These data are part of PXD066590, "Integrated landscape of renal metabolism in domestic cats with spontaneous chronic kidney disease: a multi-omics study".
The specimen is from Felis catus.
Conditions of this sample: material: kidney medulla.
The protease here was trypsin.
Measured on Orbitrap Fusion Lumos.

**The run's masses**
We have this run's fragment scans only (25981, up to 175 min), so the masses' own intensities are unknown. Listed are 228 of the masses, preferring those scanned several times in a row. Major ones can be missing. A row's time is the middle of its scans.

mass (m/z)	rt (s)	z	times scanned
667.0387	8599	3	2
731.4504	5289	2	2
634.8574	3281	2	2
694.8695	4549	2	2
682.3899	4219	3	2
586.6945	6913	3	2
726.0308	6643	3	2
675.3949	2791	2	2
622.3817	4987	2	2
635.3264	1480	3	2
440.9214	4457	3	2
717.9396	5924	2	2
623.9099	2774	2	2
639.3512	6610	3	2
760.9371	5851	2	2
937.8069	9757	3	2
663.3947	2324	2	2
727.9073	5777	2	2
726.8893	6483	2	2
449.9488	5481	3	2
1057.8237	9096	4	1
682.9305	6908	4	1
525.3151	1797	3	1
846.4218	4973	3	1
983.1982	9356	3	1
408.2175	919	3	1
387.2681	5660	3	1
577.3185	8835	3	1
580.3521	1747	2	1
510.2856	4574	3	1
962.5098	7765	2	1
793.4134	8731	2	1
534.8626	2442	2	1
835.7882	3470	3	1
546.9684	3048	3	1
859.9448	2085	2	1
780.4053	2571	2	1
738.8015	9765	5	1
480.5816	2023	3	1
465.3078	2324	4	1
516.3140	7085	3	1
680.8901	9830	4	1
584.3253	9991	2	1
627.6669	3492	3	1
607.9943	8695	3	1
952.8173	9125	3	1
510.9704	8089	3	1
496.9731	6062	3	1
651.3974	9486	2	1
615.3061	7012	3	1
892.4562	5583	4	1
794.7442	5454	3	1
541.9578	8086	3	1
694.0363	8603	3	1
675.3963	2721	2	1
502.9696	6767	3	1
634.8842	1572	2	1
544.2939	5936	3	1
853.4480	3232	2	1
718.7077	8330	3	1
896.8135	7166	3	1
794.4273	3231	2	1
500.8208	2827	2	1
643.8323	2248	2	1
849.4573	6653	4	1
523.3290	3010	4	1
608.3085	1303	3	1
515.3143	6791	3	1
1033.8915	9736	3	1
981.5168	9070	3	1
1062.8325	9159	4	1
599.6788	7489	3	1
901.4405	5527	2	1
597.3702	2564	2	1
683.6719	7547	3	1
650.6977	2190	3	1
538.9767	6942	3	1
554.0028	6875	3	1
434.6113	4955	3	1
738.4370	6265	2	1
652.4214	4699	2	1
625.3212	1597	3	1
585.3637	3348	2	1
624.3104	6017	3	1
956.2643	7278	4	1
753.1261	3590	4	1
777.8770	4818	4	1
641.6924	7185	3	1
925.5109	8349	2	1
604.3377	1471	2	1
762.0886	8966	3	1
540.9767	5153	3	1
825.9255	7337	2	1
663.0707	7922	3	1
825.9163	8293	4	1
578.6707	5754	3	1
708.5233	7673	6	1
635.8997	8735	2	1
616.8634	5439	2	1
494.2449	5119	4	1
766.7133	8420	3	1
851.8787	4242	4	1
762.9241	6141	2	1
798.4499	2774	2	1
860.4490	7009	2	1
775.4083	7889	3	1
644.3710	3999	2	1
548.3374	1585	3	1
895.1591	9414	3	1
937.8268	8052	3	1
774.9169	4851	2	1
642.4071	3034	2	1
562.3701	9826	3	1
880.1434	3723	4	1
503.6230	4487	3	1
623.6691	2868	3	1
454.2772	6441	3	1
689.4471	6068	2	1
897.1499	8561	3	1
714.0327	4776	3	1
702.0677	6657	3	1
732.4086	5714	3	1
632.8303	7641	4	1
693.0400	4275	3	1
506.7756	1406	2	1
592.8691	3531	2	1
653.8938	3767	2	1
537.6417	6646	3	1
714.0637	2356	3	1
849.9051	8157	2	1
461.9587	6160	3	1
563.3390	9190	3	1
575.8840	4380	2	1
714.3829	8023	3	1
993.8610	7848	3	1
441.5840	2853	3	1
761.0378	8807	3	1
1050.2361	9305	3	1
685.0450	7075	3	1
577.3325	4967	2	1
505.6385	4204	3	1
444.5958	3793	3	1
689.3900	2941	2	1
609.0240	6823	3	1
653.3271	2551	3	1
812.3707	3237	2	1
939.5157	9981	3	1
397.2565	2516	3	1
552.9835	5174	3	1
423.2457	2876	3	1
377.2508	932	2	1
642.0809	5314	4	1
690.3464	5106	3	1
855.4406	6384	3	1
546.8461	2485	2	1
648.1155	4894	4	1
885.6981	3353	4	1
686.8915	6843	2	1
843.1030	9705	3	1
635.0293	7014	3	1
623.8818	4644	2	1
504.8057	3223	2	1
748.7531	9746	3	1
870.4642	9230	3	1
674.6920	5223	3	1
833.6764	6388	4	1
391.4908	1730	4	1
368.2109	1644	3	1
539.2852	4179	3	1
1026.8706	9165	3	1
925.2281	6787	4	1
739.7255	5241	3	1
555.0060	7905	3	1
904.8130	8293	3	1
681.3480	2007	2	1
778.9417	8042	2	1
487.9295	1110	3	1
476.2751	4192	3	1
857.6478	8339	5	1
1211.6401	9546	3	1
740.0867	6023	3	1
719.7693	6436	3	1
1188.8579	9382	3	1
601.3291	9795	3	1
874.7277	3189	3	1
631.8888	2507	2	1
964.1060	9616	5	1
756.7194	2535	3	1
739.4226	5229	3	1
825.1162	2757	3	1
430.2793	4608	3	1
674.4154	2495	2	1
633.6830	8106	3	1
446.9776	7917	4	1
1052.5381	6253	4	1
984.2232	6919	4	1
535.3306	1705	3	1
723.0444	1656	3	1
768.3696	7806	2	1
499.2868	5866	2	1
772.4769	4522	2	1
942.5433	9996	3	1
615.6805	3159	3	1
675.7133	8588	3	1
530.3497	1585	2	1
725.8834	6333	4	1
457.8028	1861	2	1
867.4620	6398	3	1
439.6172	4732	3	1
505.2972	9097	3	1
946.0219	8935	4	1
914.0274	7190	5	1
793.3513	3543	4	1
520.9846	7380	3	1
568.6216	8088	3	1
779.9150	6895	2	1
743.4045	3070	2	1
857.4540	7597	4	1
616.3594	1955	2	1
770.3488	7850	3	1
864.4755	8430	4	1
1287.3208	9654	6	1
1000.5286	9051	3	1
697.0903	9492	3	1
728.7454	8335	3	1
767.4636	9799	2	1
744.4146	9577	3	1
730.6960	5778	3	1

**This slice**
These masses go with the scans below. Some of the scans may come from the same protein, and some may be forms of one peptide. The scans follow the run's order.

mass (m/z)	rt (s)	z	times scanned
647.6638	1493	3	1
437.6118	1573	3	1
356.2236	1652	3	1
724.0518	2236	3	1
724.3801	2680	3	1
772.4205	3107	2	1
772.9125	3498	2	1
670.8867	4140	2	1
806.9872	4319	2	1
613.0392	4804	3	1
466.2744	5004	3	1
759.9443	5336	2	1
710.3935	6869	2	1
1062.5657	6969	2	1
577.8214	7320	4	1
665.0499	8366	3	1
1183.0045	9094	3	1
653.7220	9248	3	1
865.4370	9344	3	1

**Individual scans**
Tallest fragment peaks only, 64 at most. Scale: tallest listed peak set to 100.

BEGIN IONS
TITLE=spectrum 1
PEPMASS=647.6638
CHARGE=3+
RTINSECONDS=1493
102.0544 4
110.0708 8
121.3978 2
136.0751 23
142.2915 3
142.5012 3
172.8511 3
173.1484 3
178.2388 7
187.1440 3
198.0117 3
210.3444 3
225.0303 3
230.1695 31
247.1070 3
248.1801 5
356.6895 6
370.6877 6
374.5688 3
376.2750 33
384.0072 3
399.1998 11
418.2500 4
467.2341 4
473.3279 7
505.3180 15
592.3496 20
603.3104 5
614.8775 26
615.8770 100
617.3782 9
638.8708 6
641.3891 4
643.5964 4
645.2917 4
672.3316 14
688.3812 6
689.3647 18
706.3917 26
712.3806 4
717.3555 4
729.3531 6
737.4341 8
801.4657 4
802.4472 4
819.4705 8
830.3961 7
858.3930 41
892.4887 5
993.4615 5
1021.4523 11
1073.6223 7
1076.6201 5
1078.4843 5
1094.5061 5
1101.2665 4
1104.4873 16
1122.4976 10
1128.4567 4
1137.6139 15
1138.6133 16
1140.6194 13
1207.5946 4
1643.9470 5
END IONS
Explained peaks: 376.2750 [y1] | 505.3180 [y2] | 592.3496 [y3] | 706.3917 [y4] | 819.4705 [y5] | 672.3316 [b6] | 729.3531 [b7] | 858.3930 [b8] | 1021.4523 [b9] | 1122.4976 [b10] | 688.3812 [y4-H2O] | 689.3647 [y4-NH3] | 801.4657 [y5-H2O] | 802.4472 [y5-NH3] | 1104.4873 [b10-H2O] | 830.3961 [a8] | 993.4615 [a9] | 1094.5061 [a10] | 102.0544 [Imm-E] | 136.0751 [Imm-Y] | 230.1695 [whole tag]
Shortlist: {"LRTEGDGEYTLNSEK[+229.1629]": "high"}

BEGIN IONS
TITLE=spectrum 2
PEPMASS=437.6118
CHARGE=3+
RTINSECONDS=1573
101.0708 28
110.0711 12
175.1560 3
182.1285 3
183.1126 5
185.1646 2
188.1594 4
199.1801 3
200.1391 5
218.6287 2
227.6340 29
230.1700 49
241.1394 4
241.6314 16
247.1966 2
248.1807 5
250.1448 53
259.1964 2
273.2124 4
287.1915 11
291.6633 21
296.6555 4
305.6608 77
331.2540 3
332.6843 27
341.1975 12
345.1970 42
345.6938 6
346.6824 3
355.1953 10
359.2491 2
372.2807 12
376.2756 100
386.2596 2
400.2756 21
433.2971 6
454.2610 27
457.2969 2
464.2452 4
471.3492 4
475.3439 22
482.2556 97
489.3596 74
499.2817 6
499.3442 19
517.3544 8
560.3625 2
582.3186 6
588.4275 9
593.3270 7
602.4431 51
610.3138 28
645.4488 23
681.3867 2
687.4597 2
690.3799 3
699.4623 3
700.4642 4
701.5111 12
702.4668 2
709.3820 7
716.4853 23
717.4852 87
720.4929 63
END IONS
Explained peaks: 376.2756 [y1] | 489.3596 [y2] | 602.4431 [y3] | 701.5111 [y4] | 345.1970 [b1] | 482.2556 [b2] | 241.6314 [b2++] | 610.3138 [b3] | 305.6608 [b3++] | 709.3820 [b4] | 355.1953 [b4++] | 359.2491 [y1-NH3] | 471.3492 [y2-H2O] | 464.2452 [b2-H2O] | 296.6555 [b3-H2O++] | 346.6824 [b4-NH3++] | 454.2610 [a2] | 582.3186 [a3] | 681.3867 [a4] | 101.0708 [Imm-Q] | 110.0711 [Imm-H] | 230.1700 [whole tag]
Shortlist: {"[+229.1629]-DHQVLIK[+229.1629]": "high"}

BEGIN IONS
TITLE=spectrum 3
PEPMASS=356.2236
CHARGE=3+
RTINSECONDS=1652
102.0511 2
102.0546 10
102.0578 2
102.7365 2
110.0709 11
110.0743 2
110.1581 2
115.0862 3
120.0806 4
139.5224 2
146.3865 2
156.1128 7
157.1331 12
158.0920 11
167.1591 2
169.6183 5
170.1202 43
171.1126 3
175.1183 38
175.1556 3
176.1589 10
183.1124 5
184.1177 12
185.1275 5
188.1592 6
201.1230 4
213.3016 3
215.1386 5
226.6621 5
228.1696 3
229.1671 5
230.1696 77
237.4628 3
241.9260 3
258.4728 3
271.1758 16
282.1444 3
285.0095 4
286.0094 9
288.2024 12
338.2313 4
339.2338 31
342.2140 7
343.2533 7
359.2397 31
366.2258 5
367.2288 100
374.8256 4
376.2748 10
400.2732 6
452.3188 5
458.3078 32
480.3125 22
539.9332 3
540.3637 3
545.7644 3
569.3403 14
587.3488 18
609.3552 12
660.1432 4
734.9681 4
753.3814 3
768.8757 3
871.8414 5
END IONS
Explained peaks: 175.1183 [y1] | 288.2024 [y2] | 359.2397 [y3] | 458.3078 [y4] | 587.3488 [y5] | 367.2288 [b1] | 184.1177 [b1++] | 480.3125 [b2] | 609.3552 [b3] | 158.0920 [y1-NH3] | 271.1758 [y2-NH3] | 342.2140 [y3-NH3] | 569.3403 [y5-H2O] | 339.2338 [a1] | 452.3188 [a2] | 157.1331 [int. AL-CO] | 171.1126 [int. VA] | 185.1275 [int. AL] | 102.0546 [Imm-E] | 110.0709 [Imm-H] | 230.1696 [whole tag]
Shortlist: {"[+229.1629]-HLEVALR": "high"}

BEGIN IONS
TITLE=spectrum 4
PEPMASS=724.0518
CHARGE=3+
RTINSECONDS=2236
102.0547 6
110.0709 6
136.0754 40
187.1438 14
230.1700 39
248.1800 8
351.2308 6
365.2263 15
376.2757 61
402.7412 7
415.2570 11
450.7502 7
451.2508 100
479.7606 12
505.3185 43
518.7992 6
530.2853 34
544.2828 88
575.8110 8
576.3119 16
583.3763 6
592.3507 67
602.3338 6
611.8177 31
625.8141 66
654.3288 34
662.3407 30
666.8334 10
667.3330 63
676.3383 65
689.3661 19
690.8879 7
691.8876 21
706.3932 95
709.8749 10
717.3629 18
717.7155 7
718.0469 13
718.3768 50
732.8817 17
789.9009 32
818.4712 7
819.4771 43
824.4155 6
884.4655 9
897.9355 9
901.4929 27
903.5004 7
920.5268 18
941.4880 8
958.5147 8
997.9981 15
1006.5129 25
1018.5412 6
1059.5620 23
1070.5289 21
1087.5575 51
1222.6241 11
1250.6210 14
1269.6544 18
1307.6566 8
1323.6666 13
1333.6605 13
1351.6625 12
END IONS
Relative to scan 1, this peptide measures about 229.16 Da heavier. The peaks in common include scan 1's y1, y2, y3, y4 and y5. Shifted by that mass: that scan's b6 to 901.4929, b7 to 958.5147, b8 to 1087.5575, b9 to 1250.6210, b10 to 1351.6625.
Explained peaks: 376.2757 [y1] | 505.3185 [y2] | 592.3507 [y3] | 706.3932 [y4] | 819.4771 [y5] | 920.5268 [y6] | 1269.6544 [y9] | 365.2263 [b4++] | 901.4929 [b6] | 451.2508 [b6++] | 958.5147 [b7] | 479.7606 [b7++] | 1087.5575 [b8] | 544.2828 [b8++] | 1250.6210 [b9] | 625.8141 [b9++] | 1351.6625 [b10] | 676.3383 [b10++] | 732.8817 [b11++] | 789.9009 [b12++] | 897.9355 [b14++] | 689.3661 [y4-NH3] | 903.5004 [y6-NH3] | 583.3763 [b3-NH3] | 884.4655 [b6-NH3] | 941.4880 [b7-NH3] | 1070.5289 [b8-NH3] | 1333.6605 [b10-H2O] | 667.3330 [b10-H2O++] | 824.4155 [b13-H2O++] | 1059.5620 [a8] | 1222.6241 [a9] | 1323.6666 [a10] | 718.0469 [precursor-H2O+++] | 718.3768 [precursor-NH3+++] | 102.0547 [Imm-E] | 136.0754 [Imm-Y] | 230.1700 [whole tag]
Shortlist: {"[+229.1629]-LRTEGDGEYTLNSEK[+229.1629]": "high"}

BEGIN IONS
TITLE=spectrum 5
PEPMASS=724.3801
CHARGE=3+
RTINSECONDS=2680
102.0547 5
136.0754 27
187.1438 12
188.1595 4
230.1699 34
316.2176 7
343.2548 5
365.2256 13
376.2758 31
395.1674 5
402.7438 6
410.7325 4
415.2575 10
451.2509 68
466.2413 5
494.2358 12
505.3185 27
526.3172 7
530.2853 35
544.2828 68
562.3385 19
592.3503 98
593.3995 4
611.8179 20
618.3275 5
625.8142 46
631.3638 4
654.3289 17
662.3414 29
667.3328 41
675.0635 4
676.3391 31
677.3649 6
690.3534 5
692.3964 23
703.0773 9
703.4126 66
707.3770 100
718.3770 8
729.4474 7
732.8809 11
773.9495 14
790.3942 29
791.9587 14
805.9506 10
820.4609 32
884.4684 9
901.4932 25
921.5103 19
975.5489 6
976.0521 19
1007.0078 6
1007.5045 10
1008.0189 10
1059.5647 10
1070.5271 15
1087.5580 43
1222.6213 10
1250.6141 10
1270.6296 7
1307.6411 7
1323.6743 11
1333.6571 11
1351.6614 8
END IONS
Against scan 4, this peptide measures about 0.98 Da heavier. The peaks in common include scan 4's b9, b9++, b10, b10++, b11++, y1, y2 and y3. Shifted by that mass, divided by the ion's charge: scan 4's b12++ to 790.3942, y4 to 707.3770, y5 to 820.4609, y6 to 921.5103, y9 to 1270.6296.
Explained peaks: 376.2758 [y1] | 505.3185 [y2] | 592.3503 [y3] | 707.3770 [y4] | 820.4609 [y5] | 410.7325 [y5++] | 921.5103 [y6] | 1270.6296 [y9] | 343.2548 [b1] | 729.4474 [b4] | 365.2256 [b4++] | 901.4932 [b6] | 451.2509 [b6++] | 1087.5580 [b8] | 544.2828 [b8++] | 1250.6141 [b9] | 625.8142 [b9++] | 1351.6614 [b10] | 676.3391 [b10++] | 732.8809 [b11++] | 790.3942 [b12++] | 690.3534 [y4-NH3] | 884.4684 [b6-NH3] | 1070.5271 [b8-NH3] | 1333.6571 [b10-H2O] | 667.3328 [b10-H2O++] | 1059.5647 [a8] | 1222.6213 [a9] | 1323.6743 [a10] | 718.3770 [precursor-H2O+++] | 102.0547 [Imm-E] | 136.0754 [Imm-Y] | 230.1699 [whole tag]
Shortlist: {"[+229.1629]-LRTEGDGEYTLN[+0.9840]SEK[+229.1629]": "high"}

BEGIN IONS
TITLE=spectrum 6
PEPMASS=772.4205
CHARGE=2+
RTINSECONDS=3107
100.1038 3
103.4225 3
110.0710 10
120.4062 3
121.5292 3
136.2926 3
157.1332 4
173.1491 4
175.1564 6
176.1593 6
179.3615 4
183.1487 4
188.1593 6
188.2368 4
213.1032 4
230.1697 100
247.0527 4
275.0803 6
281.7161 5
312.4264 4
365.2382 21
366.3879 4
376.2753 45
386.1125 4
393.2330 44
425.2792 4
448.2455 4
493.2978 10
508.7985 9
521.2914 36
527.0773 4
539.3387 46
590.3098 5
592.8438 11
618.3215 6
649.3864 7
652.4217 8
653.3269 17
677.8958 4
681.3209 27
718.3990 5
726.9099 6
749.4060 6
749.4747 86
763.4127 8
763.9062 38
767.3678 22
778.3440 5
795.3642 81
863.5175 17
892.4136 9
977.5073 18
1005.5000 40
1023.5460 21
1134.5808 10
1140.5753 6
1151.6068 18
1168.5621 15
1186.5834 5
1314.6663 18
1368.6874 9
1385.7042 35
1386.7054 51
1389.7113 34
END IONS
Explained peaks: 376.2753 [y1] | 539.3387 [y2] | 652.4217 [y3] | 749.4747 [y4] | 863.5175 [y5] | 1023.5460 [y6] | 1151.6068 [y7] | 393.2330 [b1] | 521.2914 [b2] | 681.3209 [b3] | 795.3642 [b4] | 892.4136 [b5] | 1005.5000 [b6] | 1168.5621 [b7] | 1134.5808 [y7-NH3] | 778.3440 [b4-NH3] | 365.2382 [a1] | 493.2978 [a2] | 653.3269 [a3] | 767.3678 [a4] | 977.5073 [a6] | 1140.5753 [a7] | 763.4127 [precursor-H2O++] | 763.9062 [precursor-NH3++] | 275.0803 [int. C[+57.0215]N] | 230.1697 [whole tag]
Shortlist: {"[+229.1629]-YQC[+57.0215]NPLYK[+229.1629]": "high"}

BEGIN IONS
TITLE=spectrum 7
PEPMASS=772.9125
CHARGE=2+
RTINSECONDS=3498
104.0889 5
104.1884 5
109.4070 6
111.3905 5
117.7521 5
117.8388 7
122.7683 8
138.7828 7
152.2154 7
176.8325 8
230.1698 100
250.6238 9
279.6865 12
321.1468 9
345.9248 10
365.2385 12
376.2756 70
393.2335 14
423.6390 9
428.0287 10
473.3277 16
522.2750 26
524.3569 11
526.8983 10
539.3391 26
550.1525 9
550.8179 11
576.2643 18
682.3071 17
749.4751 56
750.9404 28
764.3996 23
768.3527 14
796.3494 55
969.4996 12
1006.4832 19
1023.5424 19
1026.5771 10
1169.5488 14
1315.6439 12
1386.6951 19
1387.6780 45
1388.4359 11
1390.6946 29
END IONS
Relative to scan 6, this peptide measures about 0.98 Da heavier. Recurring here: scan 6's b1, y1, y2, y4 and y6. Shifted by that mass: that scan's b2 to 522.2750, b3 to 682.3071, b4 to 796.3494, b6 to 1006.4832, b7 to 1169.5488.
Explained peaks: 376.2756 [y1] | 539.3391 [y2] | 749.4751 [y4] | 1023.5424 [y6] | 393.2335 [b1] | 522.2750 [b2] | 682.3071 [b3] | 796.3494 [b4] | 1006.4832 [b6] | 1169.5488 [b7] | 365.2385 [a1] | 768.3527 [a4] | 764.3996 [precursor-NH3++] | 230.1698 [whole tag]
Shortlist: {"[+229.1629]-YQ[+0.9840]C[+57.0215]NPLYK[+229.1629]": "high"}

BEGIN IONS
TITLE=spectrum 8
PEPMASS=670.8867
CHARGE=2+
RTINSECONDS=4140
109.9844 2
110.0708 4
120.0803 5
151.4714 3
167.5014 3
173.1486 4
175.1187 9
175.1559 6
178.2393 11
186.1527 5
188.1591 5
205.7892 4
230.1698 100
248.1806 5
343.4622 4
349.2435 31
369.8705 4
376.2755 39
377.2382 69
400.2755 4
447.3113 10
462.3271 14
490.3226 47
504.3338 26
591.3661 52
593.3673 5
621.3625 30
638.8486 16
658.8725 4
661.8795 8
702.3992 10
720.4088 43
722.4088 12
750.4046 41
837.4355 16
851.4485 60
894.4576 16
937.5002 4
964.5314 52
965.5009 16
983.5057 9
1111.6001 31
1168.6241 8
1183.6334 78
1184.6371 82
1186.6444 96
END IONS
Explained peaks: 376.2755 [y1] | 447.3113 [y2] | 504.3338 [y3] | 591.3661 [y4] | 720.4088 [y5] | 851.4485 [y6] | 964.5314 [y7] | 377.2382 [b1] | 490.3226 [b2] | 621.3625 [b3] | 750.4046 [b4] | 837.4355 [b5] | 894.4576 [b6] | 965.5009 [b7] | 702.3992 [y5-H2O] | 349.2435 [a1] | 462.3271 [a2] | 593.3673 [a3] | 722.4088 [a4] | 937.5002 [a7] | 661.8795 [precursor-H2O++] | 120.0803 [Imm-F] | 230.1698 [whole tag]
Shortlist: {"[+229.1629]-FIMESGAK[+229.1629]": "high"}

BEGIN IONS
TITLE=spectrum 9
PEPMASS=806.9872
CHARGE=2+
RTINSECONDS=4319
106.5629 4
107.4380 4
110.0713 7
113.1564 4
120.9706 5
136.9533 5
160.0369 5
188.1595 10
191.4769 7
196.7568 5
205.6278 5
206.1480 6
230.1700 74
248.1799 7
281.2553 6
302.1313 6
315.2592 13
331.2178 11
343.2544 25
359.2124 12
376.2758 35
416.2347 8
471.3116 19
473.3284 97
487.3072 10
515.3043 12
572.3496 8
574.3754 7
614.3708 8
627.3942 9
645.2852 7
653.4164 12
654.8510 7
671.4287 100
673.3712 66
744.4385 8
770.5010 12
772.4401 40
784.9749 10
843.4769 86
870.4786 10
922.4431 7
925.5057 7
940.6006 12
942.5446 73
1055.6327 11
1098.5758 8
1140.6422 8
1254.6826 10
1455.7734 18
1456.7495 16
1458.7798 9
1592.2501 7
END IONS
Explained peaks: 376.2758 [y1] | 473.3284 [y2] | 574.3754 [y3] | 671.4287 [y4] | 770.5010 [y5] | 940.6006 [y7] | 1055.6327 [y8] | 343.2544 [b1] | 471.3116 [b2] | 673.3712 [b4] | 772.4401 [b5] | 843.4769 [b6] | 942.5446 [b7] | 1140.6422 [b9] | 653.4164 [y4-H2O] | 315.2592 [a1] | 230.1700 [whole tag]
Shortlist: {"[+229.1629]-LQSDVAVPTPK[+229.1629]": "high"}

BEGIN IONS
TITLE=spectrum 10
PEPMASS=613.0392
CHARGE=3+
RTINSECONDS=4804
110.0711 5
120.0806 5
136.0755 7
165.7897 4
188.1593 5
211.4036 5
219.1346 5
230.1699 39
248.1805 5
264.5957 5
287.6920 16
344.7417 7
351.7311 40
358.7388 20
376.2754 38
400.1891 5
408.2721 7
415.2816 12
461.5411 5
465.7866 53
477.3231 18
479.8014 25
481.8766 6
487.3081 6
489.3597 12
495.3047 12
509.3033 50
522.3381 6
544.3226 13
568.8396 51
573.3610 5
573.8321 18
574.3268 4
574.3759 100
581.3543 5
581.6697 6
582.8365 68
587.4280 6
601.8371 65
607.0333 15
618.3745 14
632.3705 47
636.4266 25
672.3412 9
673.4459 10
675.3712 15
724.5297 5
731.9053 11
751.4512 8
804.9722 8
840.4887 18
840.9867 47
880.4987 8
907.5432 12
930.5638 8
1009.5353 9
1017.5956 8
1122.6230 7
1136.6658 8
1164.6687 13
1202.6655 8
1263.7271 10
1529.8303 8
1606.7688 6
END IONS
Explained peaks: 376.2754 [y1] | 477.3231 [y2] | 574.3759 [y3] | 287.6920 [y3++] | 673.4459 [y4] | 907.5432 [y6] | 587.4280 [b1] | 351.7311 [b2++] | 408.2721 [b3++] | 930.5638 [b4] | 465.7866 [b4++] | 1017.5956 [b5] | 509.3033 [b5++] | 1164.6687 [b6] | 582.8365 [b6++] | 1263.7271 [b7] | 632.3705 [b7++] | 573.8321 [b6-H2O++] | 574.3268 [b6-NH3++] | 1136.6658 [a6] | 607.0333 [precursor-H2O+++] | 120.0806 [Imm-F] | 230.1699 [whole tag]
Shortlist: {"[+229.1629]-K[+229.1629]DIDSFVPTK[+229.1629]": "high"}

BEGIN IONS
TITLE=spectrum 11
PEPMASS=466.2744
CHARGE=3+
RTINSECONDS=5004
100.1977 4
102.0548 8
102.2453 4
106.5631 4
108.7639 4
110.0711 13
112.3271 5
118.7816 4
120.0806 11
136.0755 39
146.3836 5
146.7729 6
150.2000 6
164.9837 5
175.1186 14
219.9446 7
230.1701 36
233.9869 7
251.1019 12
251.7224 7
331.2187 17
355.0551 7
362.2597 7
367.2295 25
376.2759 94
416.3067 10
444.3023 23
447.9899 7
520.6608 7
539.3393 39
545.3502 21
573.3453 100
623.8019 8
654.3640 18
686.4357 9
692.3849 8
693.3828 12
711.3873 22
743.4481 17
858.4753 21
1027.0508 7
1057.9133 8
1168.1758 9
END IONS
Explained peaks: 376.2759 [y1] | 539.3393 [y2] | 654.3640 [y3] | 711.3873 [y4] | 331.2187 [b1] | 444.3023 [b2] | 573.3453 [b3] | 686.4357 [b4] | 743.4481 [b5] | 858.4753 [b6] | 693.3828 [y4-H2O] | 416.3067 [a2] | 545.3502 [a3] | 102.0548 [Imm-E] | 136.0755 [Imm-Y] | 230.1701 [whole tag]
Shortlist: {"[+229.1629]-TLELGDYK[+229.1629]": "high"}

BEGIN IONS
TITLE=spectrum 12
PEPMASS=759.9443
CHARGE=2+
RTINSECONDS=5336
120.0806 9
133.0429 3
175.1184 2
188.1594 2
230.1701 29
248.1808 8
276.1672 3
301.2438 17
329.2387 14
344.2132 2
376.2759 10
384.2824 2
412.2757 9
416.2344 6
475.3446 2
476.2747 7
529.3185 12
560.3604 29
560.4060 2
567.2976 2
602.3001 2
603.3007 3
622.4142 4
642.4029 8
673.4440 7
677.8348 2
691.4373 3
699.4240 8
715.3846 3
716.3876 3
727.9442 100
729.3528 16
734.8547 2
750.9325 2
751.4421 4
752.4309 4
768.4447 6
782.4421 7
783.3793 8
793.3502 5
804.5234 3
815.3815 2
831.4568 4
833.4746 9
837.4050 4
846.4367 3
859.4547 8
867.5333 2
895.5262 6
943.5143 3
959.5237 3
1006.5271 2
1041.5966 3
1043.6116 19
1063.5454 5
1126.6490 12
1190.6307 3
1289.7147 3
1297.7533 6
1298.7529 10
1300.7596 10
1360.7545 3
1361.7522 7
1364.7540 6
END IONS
Explained peaks: 376.2759 [y1] | 560.3604 [y3] | 673.4440 [y4] | 833.4746 [y5] | 1043.6116 [y7] | 329.2387 [b1] | 476.2747 [b2] | 846.4367 [b5] | 959.5237 [b6] | 1126.6490 [y8-CH4SO] | 412.2757 [b2-CH4SO] | 622.4142 [b4-CH4SO] | 782.4421 [b5-CH4SO] | 895.5262 [b6-CH4SO] | 301.2438 [a1] | 727.9442 [precursor-CH4SO++] | 750.9325 [precursor-H2O++] | 133.0429 [Imm-C(cam)] | 230.1701 [whole tag]
Shortlist: {"[+229.1629]-VM[+15.9949]PIC[+57.0215]LPSK[+229.1629]": "high"}

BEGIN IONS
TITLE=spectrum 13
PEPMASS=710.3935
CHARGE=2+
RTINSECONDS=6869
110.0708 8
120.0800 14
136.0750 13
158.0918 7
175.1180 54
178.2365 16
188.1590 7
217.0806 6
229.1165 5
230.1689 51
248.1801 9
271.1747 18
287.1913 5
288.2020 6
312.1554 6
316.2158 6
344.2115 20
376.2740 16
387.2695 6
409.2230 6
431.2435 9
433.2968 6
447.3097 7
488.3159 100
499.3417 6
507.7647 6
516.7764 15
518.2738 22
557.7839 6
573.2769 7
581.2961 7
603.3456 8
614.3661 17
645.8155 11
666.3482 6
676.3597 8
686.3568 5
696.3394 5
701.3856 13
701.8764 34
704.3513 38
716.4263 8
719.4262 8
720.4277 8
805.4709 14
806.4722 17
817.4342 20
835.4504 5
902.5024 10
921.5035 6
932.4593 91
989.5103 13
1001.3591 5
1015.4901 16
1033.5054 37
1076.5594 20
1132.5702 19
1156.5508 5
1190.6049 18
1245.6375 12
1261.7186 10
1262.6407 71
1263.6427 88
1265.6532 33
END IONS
Explained peaks: 175.1180 [y1] | 288.2020 [y2] | 387.2695 [y3] | 488.3159 [y4] | 603.3456 [y5] | 716.4263 [y6] | 902.5024 [y7] | 1076.5594 [y9] | 344.2115 [b1] | 431.2435 [b2] | 518.2738 [b3] | 704.3513 [b4] | 817.4342 [b5] | 932.4593 [b6] | 1033.5054 [b7] | 1132.5702 [b8] | 158.0918 [y1-NH3] | 271.1747 [y2-NH3] | 1015.4901 [b7-H2O] | 316.2158 [a1] | 676.3597 [a4] | 701.3856 [precursor-H2O++] | 701.8764 [precursor-NH3++] | 217.0806 [int. DT] | 229.1165 [int. LD] | 230.1689 [whole tag]
Shortlist: {"[+229.1629]-NSSWLDTVIR": "high"}

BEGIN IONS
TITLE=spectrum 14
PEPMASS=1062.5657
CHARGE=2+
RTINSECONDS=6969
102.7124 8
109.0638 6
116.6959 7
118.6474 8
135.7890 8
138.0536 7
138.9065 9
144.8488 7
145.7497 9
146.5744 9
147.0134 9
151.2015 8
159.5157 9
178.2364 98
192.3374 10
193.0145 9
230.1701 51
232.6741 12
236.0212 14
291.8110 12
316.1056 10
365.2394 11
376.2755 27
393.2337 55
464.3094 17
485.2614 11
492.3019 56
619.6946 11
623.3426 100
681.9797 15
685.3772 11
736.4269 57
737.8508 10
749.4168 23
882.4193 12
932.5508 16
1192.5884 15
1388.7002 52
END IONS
Explained peaks: 376.2755 [y1] | 749.4168 [y4] | 1192.5884 [y8] | 1388.7002 [y10] | 393.2337 [b1] | 492.3019 [b2] | 623.3426 [b3] | 736.4269 [b4] | 932.5508 [b6] | 365.2394 [a1] | 464.3094 [a2] | 230.1701 [whole tag]
Shortlist: {"[+229.1629]-YVMLPVADQENC[+57.0215]VK[+229.1629]": "high"}

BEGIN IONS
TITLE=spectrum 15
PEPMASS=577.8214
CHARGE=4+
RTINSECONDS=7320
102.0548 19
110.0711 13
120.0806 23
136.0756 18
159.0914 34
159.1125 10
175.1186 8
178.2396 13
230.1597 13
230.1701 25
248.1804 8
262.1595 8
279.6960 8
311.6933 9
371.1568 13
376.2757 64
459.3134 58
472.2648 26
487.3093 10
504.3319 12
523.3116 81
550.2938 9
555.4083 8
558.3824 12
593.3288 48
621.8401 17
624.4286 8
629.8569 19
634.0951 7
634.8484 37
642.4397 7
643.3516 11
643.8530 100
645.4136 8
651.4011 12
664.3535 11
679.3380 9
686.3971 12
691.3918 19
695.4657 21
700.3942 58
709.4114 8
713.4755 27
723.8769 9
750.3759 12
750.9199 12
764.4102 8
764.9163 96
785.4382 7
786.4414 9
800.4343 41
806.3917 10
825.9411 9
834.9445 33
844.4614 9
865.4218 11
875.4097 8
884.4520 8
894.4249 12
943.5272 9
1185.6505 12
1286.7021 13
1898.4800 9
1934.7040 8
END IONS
Explained peaks: 376.2757 [y1] | 523.3116 [y2] | 262.1595 [y2++] | 311.6933 [y3++] | 709.4114 [y4] | 943.5272 [b6] | 472.2648 [b6++] | 1185.6505 [b8] | 593.3288 [b8++] | 1286.7021 [b9] | 643.8530 [b9++] | 700.3942 [b10++] | 764.9163 [b11++] | 800.4343 [b12++] | 459.3134 [y2-CH4SO] | 230.1597 [y2-CH4SO++] | 558.3824 [y3-CH4SO] | 279.6960 [y3-CH4SO++] | 645.4136 [y4-CH4SO] | 634.8484 [b9-H2O++] | 834.9445 [b13-H2O++] | 102.0548 [Imm-E] | 230.1701 [whole tag]
Shortlist: {"[+229.1629]-TIRPMDIETIEASVM[+15.9949]K[+229.1629]": "high"}

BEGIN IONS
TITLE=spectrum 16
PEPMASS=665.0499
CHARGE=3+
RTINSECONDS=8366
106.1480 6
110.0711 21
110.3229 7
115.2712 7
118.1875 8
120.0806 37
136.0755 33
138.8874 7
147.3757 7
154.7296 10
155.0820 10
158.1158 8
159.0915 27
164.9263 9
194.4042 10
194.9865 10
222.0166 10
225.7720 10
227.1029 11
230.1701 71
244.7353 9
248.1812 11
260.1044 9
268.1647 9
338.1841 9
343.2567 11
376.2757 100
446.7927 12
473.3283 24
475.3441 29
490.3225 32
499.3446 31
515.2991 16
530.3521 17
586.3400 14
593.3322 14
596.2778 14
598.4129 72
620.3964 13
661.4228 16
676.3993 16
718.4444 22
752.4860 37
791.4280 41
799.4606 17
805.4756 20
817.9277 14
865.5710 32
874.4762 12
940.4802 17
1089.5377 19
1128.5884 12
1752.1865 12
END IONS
Explained peaks: 376.2757 [y1] | 475.3441 [y2] | 661.4228 [y3] | 718.4444 [y4] | 805.4756 [y5] | 499.3446 [b3] | 598.4129 [b4] | 752.4860 [b6] | 865.5710 [b7] | 155.0820 [int. PG] | 268.1647 [int. AVP] | 136.0755 [Imm-Y] | 159.0915 [Imm-W] | 230.1701 [whole tag]
Shortlist: {"[+229.1629]-VVAVPGLYC[+57.0215]SGWVK[+229.1629]": "high"}

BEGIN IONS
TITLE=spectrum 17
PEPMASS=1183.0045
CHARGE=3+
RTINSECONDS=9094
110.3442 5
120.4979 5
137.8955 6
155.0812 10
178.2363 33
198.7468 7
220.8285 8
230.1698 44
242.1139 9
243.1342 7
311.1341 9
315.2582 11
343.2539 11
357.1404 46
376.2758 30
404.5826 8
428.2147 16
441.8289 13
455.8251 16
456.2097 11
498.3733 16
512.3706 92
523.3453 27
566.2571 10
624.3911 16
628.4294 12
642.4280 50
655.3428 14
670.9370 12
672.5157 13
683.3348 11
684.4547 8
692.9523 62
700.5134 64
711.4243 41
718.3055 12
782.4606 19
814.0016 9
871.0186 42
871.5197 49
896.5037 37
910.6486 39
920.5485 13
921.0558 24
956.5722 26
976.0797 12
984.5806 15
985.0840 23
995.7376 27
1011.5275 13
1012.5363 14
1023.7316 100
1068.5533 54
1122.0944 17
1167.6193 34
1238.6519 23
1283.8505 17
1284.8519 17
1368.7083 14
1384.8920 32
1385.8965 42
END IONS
Explained peaks: 376.2758 [y1] | 523.3453 [y2] | 624.3911 [y3] | 711.4243 [y4] | 782.4606 [y5] | 896.5037 [y6] | 1011.5275 [y7] | 1068.5533 [y8] | 1167.6193 [y9] | 1238.6519 [y10] | 343.2539 [b1] | 700.5134 [b2] | 910.6486 [b4] | 455.8251 [b4++] | 1023.7316 [b5] | 512.3706 [b5++] | 1283.8505 [b7] | 642.4280 [b7++] | 1384.8920 [b8] | 692.9523 [b8++] | 871.0186 [b12++] | 920.5485 [b13++] | 984.5806 [b15++] | 315.2582 [a1] | 672.5157 [a2] | 995.7376 [a5] | 155.0812 [int. PG] | 242.1139 [int. PGS] | 243.1342 [int. IE] | 357.1404 [int. PGSD] | 456.2097 [int. PGSDV] | 230.1698 [whole tag] | 871.5197 [b12++ isotope] | 921.0558 [b13++ isotope] | 985.0840 [b15++ isotope] | 1012.5363 [y7 isotope] | 1284.8519 [b7 isotope] | 1385.8965 [b8 isotope]
Shortlist: {"[+229.1629]-IK[+229.1629]PLLPYTPGSDVAGVIEAVGDNASTFK[+229.1629]": "high"}

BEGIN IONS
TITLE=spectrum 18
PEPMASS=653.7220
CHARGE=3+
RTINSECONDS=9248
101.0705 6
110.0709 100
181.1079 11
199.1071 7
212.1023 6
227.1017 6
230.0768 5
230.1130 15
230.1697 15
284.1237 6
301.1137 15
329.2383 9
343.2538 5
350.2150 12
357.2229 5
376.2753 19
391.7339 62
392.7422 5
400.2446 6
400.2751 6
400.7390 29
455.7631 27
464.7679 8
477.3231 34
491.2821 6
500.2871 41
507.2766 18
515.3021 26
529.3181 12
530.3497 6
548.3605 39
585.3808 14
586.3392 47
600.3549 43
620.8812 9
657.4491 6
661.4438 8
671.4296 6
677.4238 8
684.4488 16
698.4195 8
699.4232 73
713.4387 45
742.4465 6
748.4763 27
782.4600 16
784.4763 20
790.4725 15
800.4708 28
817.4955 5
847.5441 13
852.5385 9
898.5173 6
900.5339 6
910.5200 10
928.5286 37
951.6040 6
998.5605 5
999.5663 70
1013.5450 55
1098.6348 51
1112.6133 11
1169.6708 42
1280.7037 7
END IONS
Explained peaks: 376.2753 [y1] | 477.3231 [y2] | 548.3605 [y3] | 661.4438 [y4] | 748.4763 [y5] | 847.5441 [y6] | 400.2751 [b2] | 529.3181 [b3] | 600.3549 [b4] | 713.4387 [b5] | 784.4763 [b6] | 898.5173 [b7] | 1013.5450 [b8] | 1112.6133 [b9] | 530.3497 [y3-H2O] | 1280.7037 [b11-H2O] | 301.1137 [int. AND] | 230.1697 [whole tag]
Shortlist: {"[+229.1629]-GLEAIANDVVSLATK[+229.1629]": "high"}

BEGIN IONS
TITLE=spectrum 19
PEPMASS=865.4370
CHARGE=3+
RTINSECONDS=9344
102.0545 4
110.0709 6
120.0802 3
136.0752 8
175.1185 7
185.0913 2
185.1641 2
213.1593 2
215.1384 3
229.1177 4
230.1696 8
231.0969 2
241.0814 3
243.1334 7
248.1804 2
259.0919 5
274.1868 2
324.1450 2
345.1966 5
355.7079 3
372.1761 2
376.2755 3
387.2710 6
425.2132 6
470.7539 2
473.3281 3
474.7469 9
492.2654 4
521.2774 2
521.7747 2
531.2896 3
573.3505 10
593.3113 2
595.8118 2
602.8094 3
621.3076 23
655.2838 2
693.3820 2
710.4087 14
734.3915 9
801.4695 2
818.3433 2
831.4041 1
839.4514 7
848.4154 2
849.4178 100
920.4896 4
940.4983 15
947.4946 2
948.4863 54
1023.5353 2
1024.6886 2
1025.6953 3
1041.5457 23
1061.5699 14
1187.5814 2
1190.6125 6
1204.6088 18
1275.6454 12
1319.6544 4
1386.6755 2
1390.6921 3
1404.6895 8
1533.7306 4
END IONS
Explained peaks: 175.1185 [y1] | 274.1868 [y2] | 387.2710 [y3] | 573.3505 [y4] | 710.4087 [y5] | 355.7079 [y5++] | 839.4514 [y6] | 940.4983 [y7] | 470.7539 [y7++] | 1041.5457 [y8] | 521.2774 [y8++] | 1204.6088 [y9] | 602.8094 [y9++] | 1275.6454 [y10] | 1404.6895 [y11] | 1533.7306 [y12] | 345.1966 [b1] | 492.2654 [b2] | 621.3076 [b3] | 734.3915 [b4] | 849.4178 [b5] | 948.4863 [b6] | 1061.5699 [b7] | 1190.6125 [b8] | 1319.6544 [b9] | 1390.6921 [b10] | 693.3820 [y5-NH3] | 1023.5353 [y8-H2O] | 1187.5814 [y9-NH3] | 1386.6755 [y11-H2O] | 831.4041 [b5-H2O] | 593.3113 [a3] | 920.4896 [a6] | 185.1641 [int. VL-CO] | 213.1593 [int. VL] | 215.1384 [int. EL-CO] | 229.1177 [int. LD] | 231.0969 [int. TE] | 241.0814 [int. EE-H2O] | 243.1334 [int. EL] | 259.0919 [int. EE] | 324.1450 [int. HW] | 372.1761 [int. LEE] | 102.0545 [Imm-E] | 110.0709 [Imm-H] | 120.0802 [Imm-F] | 136.0752 [Imm-Y] | 230.1696 [whole tag] | 521.7747 [y8++ isotope]
Shortlist: {"[+229.1629]-DFELDVLEEAYTTEHWLVR": "high"}

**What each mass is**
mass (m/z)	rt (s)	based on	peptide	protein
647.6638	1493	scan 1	LRTEGDGEYTLNSEK[+229.1629]	Haptoglobin (E3UTY9)
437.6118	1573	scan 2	[+229.1629]-DHQVLIK[+229.1629]	CRYZ
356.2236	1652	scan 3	[+229.1629]-HLEVALR	MSRA
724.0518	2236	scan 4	[+229.1629]-LRTEGDGEYTLNSEK[+229.1629]	Haptoglobin (E3UTY9)
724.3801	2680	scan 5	[+229.1629]-LRTEGDGEYTLN[+0.9840]SEK[+229.1629]	Haptoglobin (E3UTY9)
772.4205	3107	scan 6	[+229.1629]-YQC[+57.0215]NPLYK[+229.1629]	Haptoglobin (E3UTY9)
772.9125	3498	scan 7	[+229.1629]-YQ[+0.9840]C[+57.0215]NPLYK[+229.1629]	Haptoglobin (E3UTY9)
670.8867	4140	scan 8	[+229.1629]-FIMESGAK[+229.1629]	RPS3
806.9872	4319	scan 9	[+229.1629]-LQSDVAVPTPK[+229.1629]	CRYZ
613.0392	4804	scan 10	[+229.1629]-K[+229.1629]DIDSFVPTK[+229.1629]	DLAT
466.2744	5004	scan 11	[+229.1629]-TLELGDYK[+229.1629]	CDH1
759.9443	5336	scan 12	[+229.1629]-VM[+15.9949]PIC[+57.0215]LPSK[+229.1629]	Haptoglobin (E3UTY9)
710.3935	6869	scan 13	[+229.1629]-NSSWLDTVIR	DLAT
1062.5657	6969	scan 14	[+229.1629]-YVMLPVADQENC[+57.0215]VK[+229.1629]	Haptoglobin (E3UTY9)
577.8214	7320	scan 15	[+229.1629]-TIRPMDIETIEASVM[+15.9949]K[+229.1629]	PDHB
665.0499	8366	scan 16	[+229.1629]-VVAVPGLYC[+57.0215]SGWVK[+229.1629]	FDXR
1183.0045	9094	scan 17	[+229.1629]-IK[+229.1629]PLLPYTPGSDVAGVIEAVGDNASTFK[+229.1629]	CRYZ
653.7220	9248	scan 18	[+229.1629]-GLEAIANDVVSLATK[+229.1629]	DLAT
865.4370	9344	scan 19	[+229.1629]-DFELDVLEEAYTTEHWLVR	STT3A

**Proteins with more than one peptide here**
- Scans 1, 4, 5, 6, 7, 12 and 14: 4 peptides of Haptoglobin (E3UTY9). These scans cover residues 50-72, 203-211 and 239-252 of its 347 residues.
- Scans 2, 9 and 17: 3 peptides of Enoyl reductase (ER) domain-containing protein (CRYZ, A0ABI7XTE9). These scans cover residues 45-62 and 82-109 of its 351 residues.
- Scans 10, 13 and 18: 3 peptides of Acetyltransferase component of pyruvate dehydrogenase complex (DLAT, A0ABI7ZC99). These scans cover residues 387-396, 495-504 and 533-547 of its 647 residues.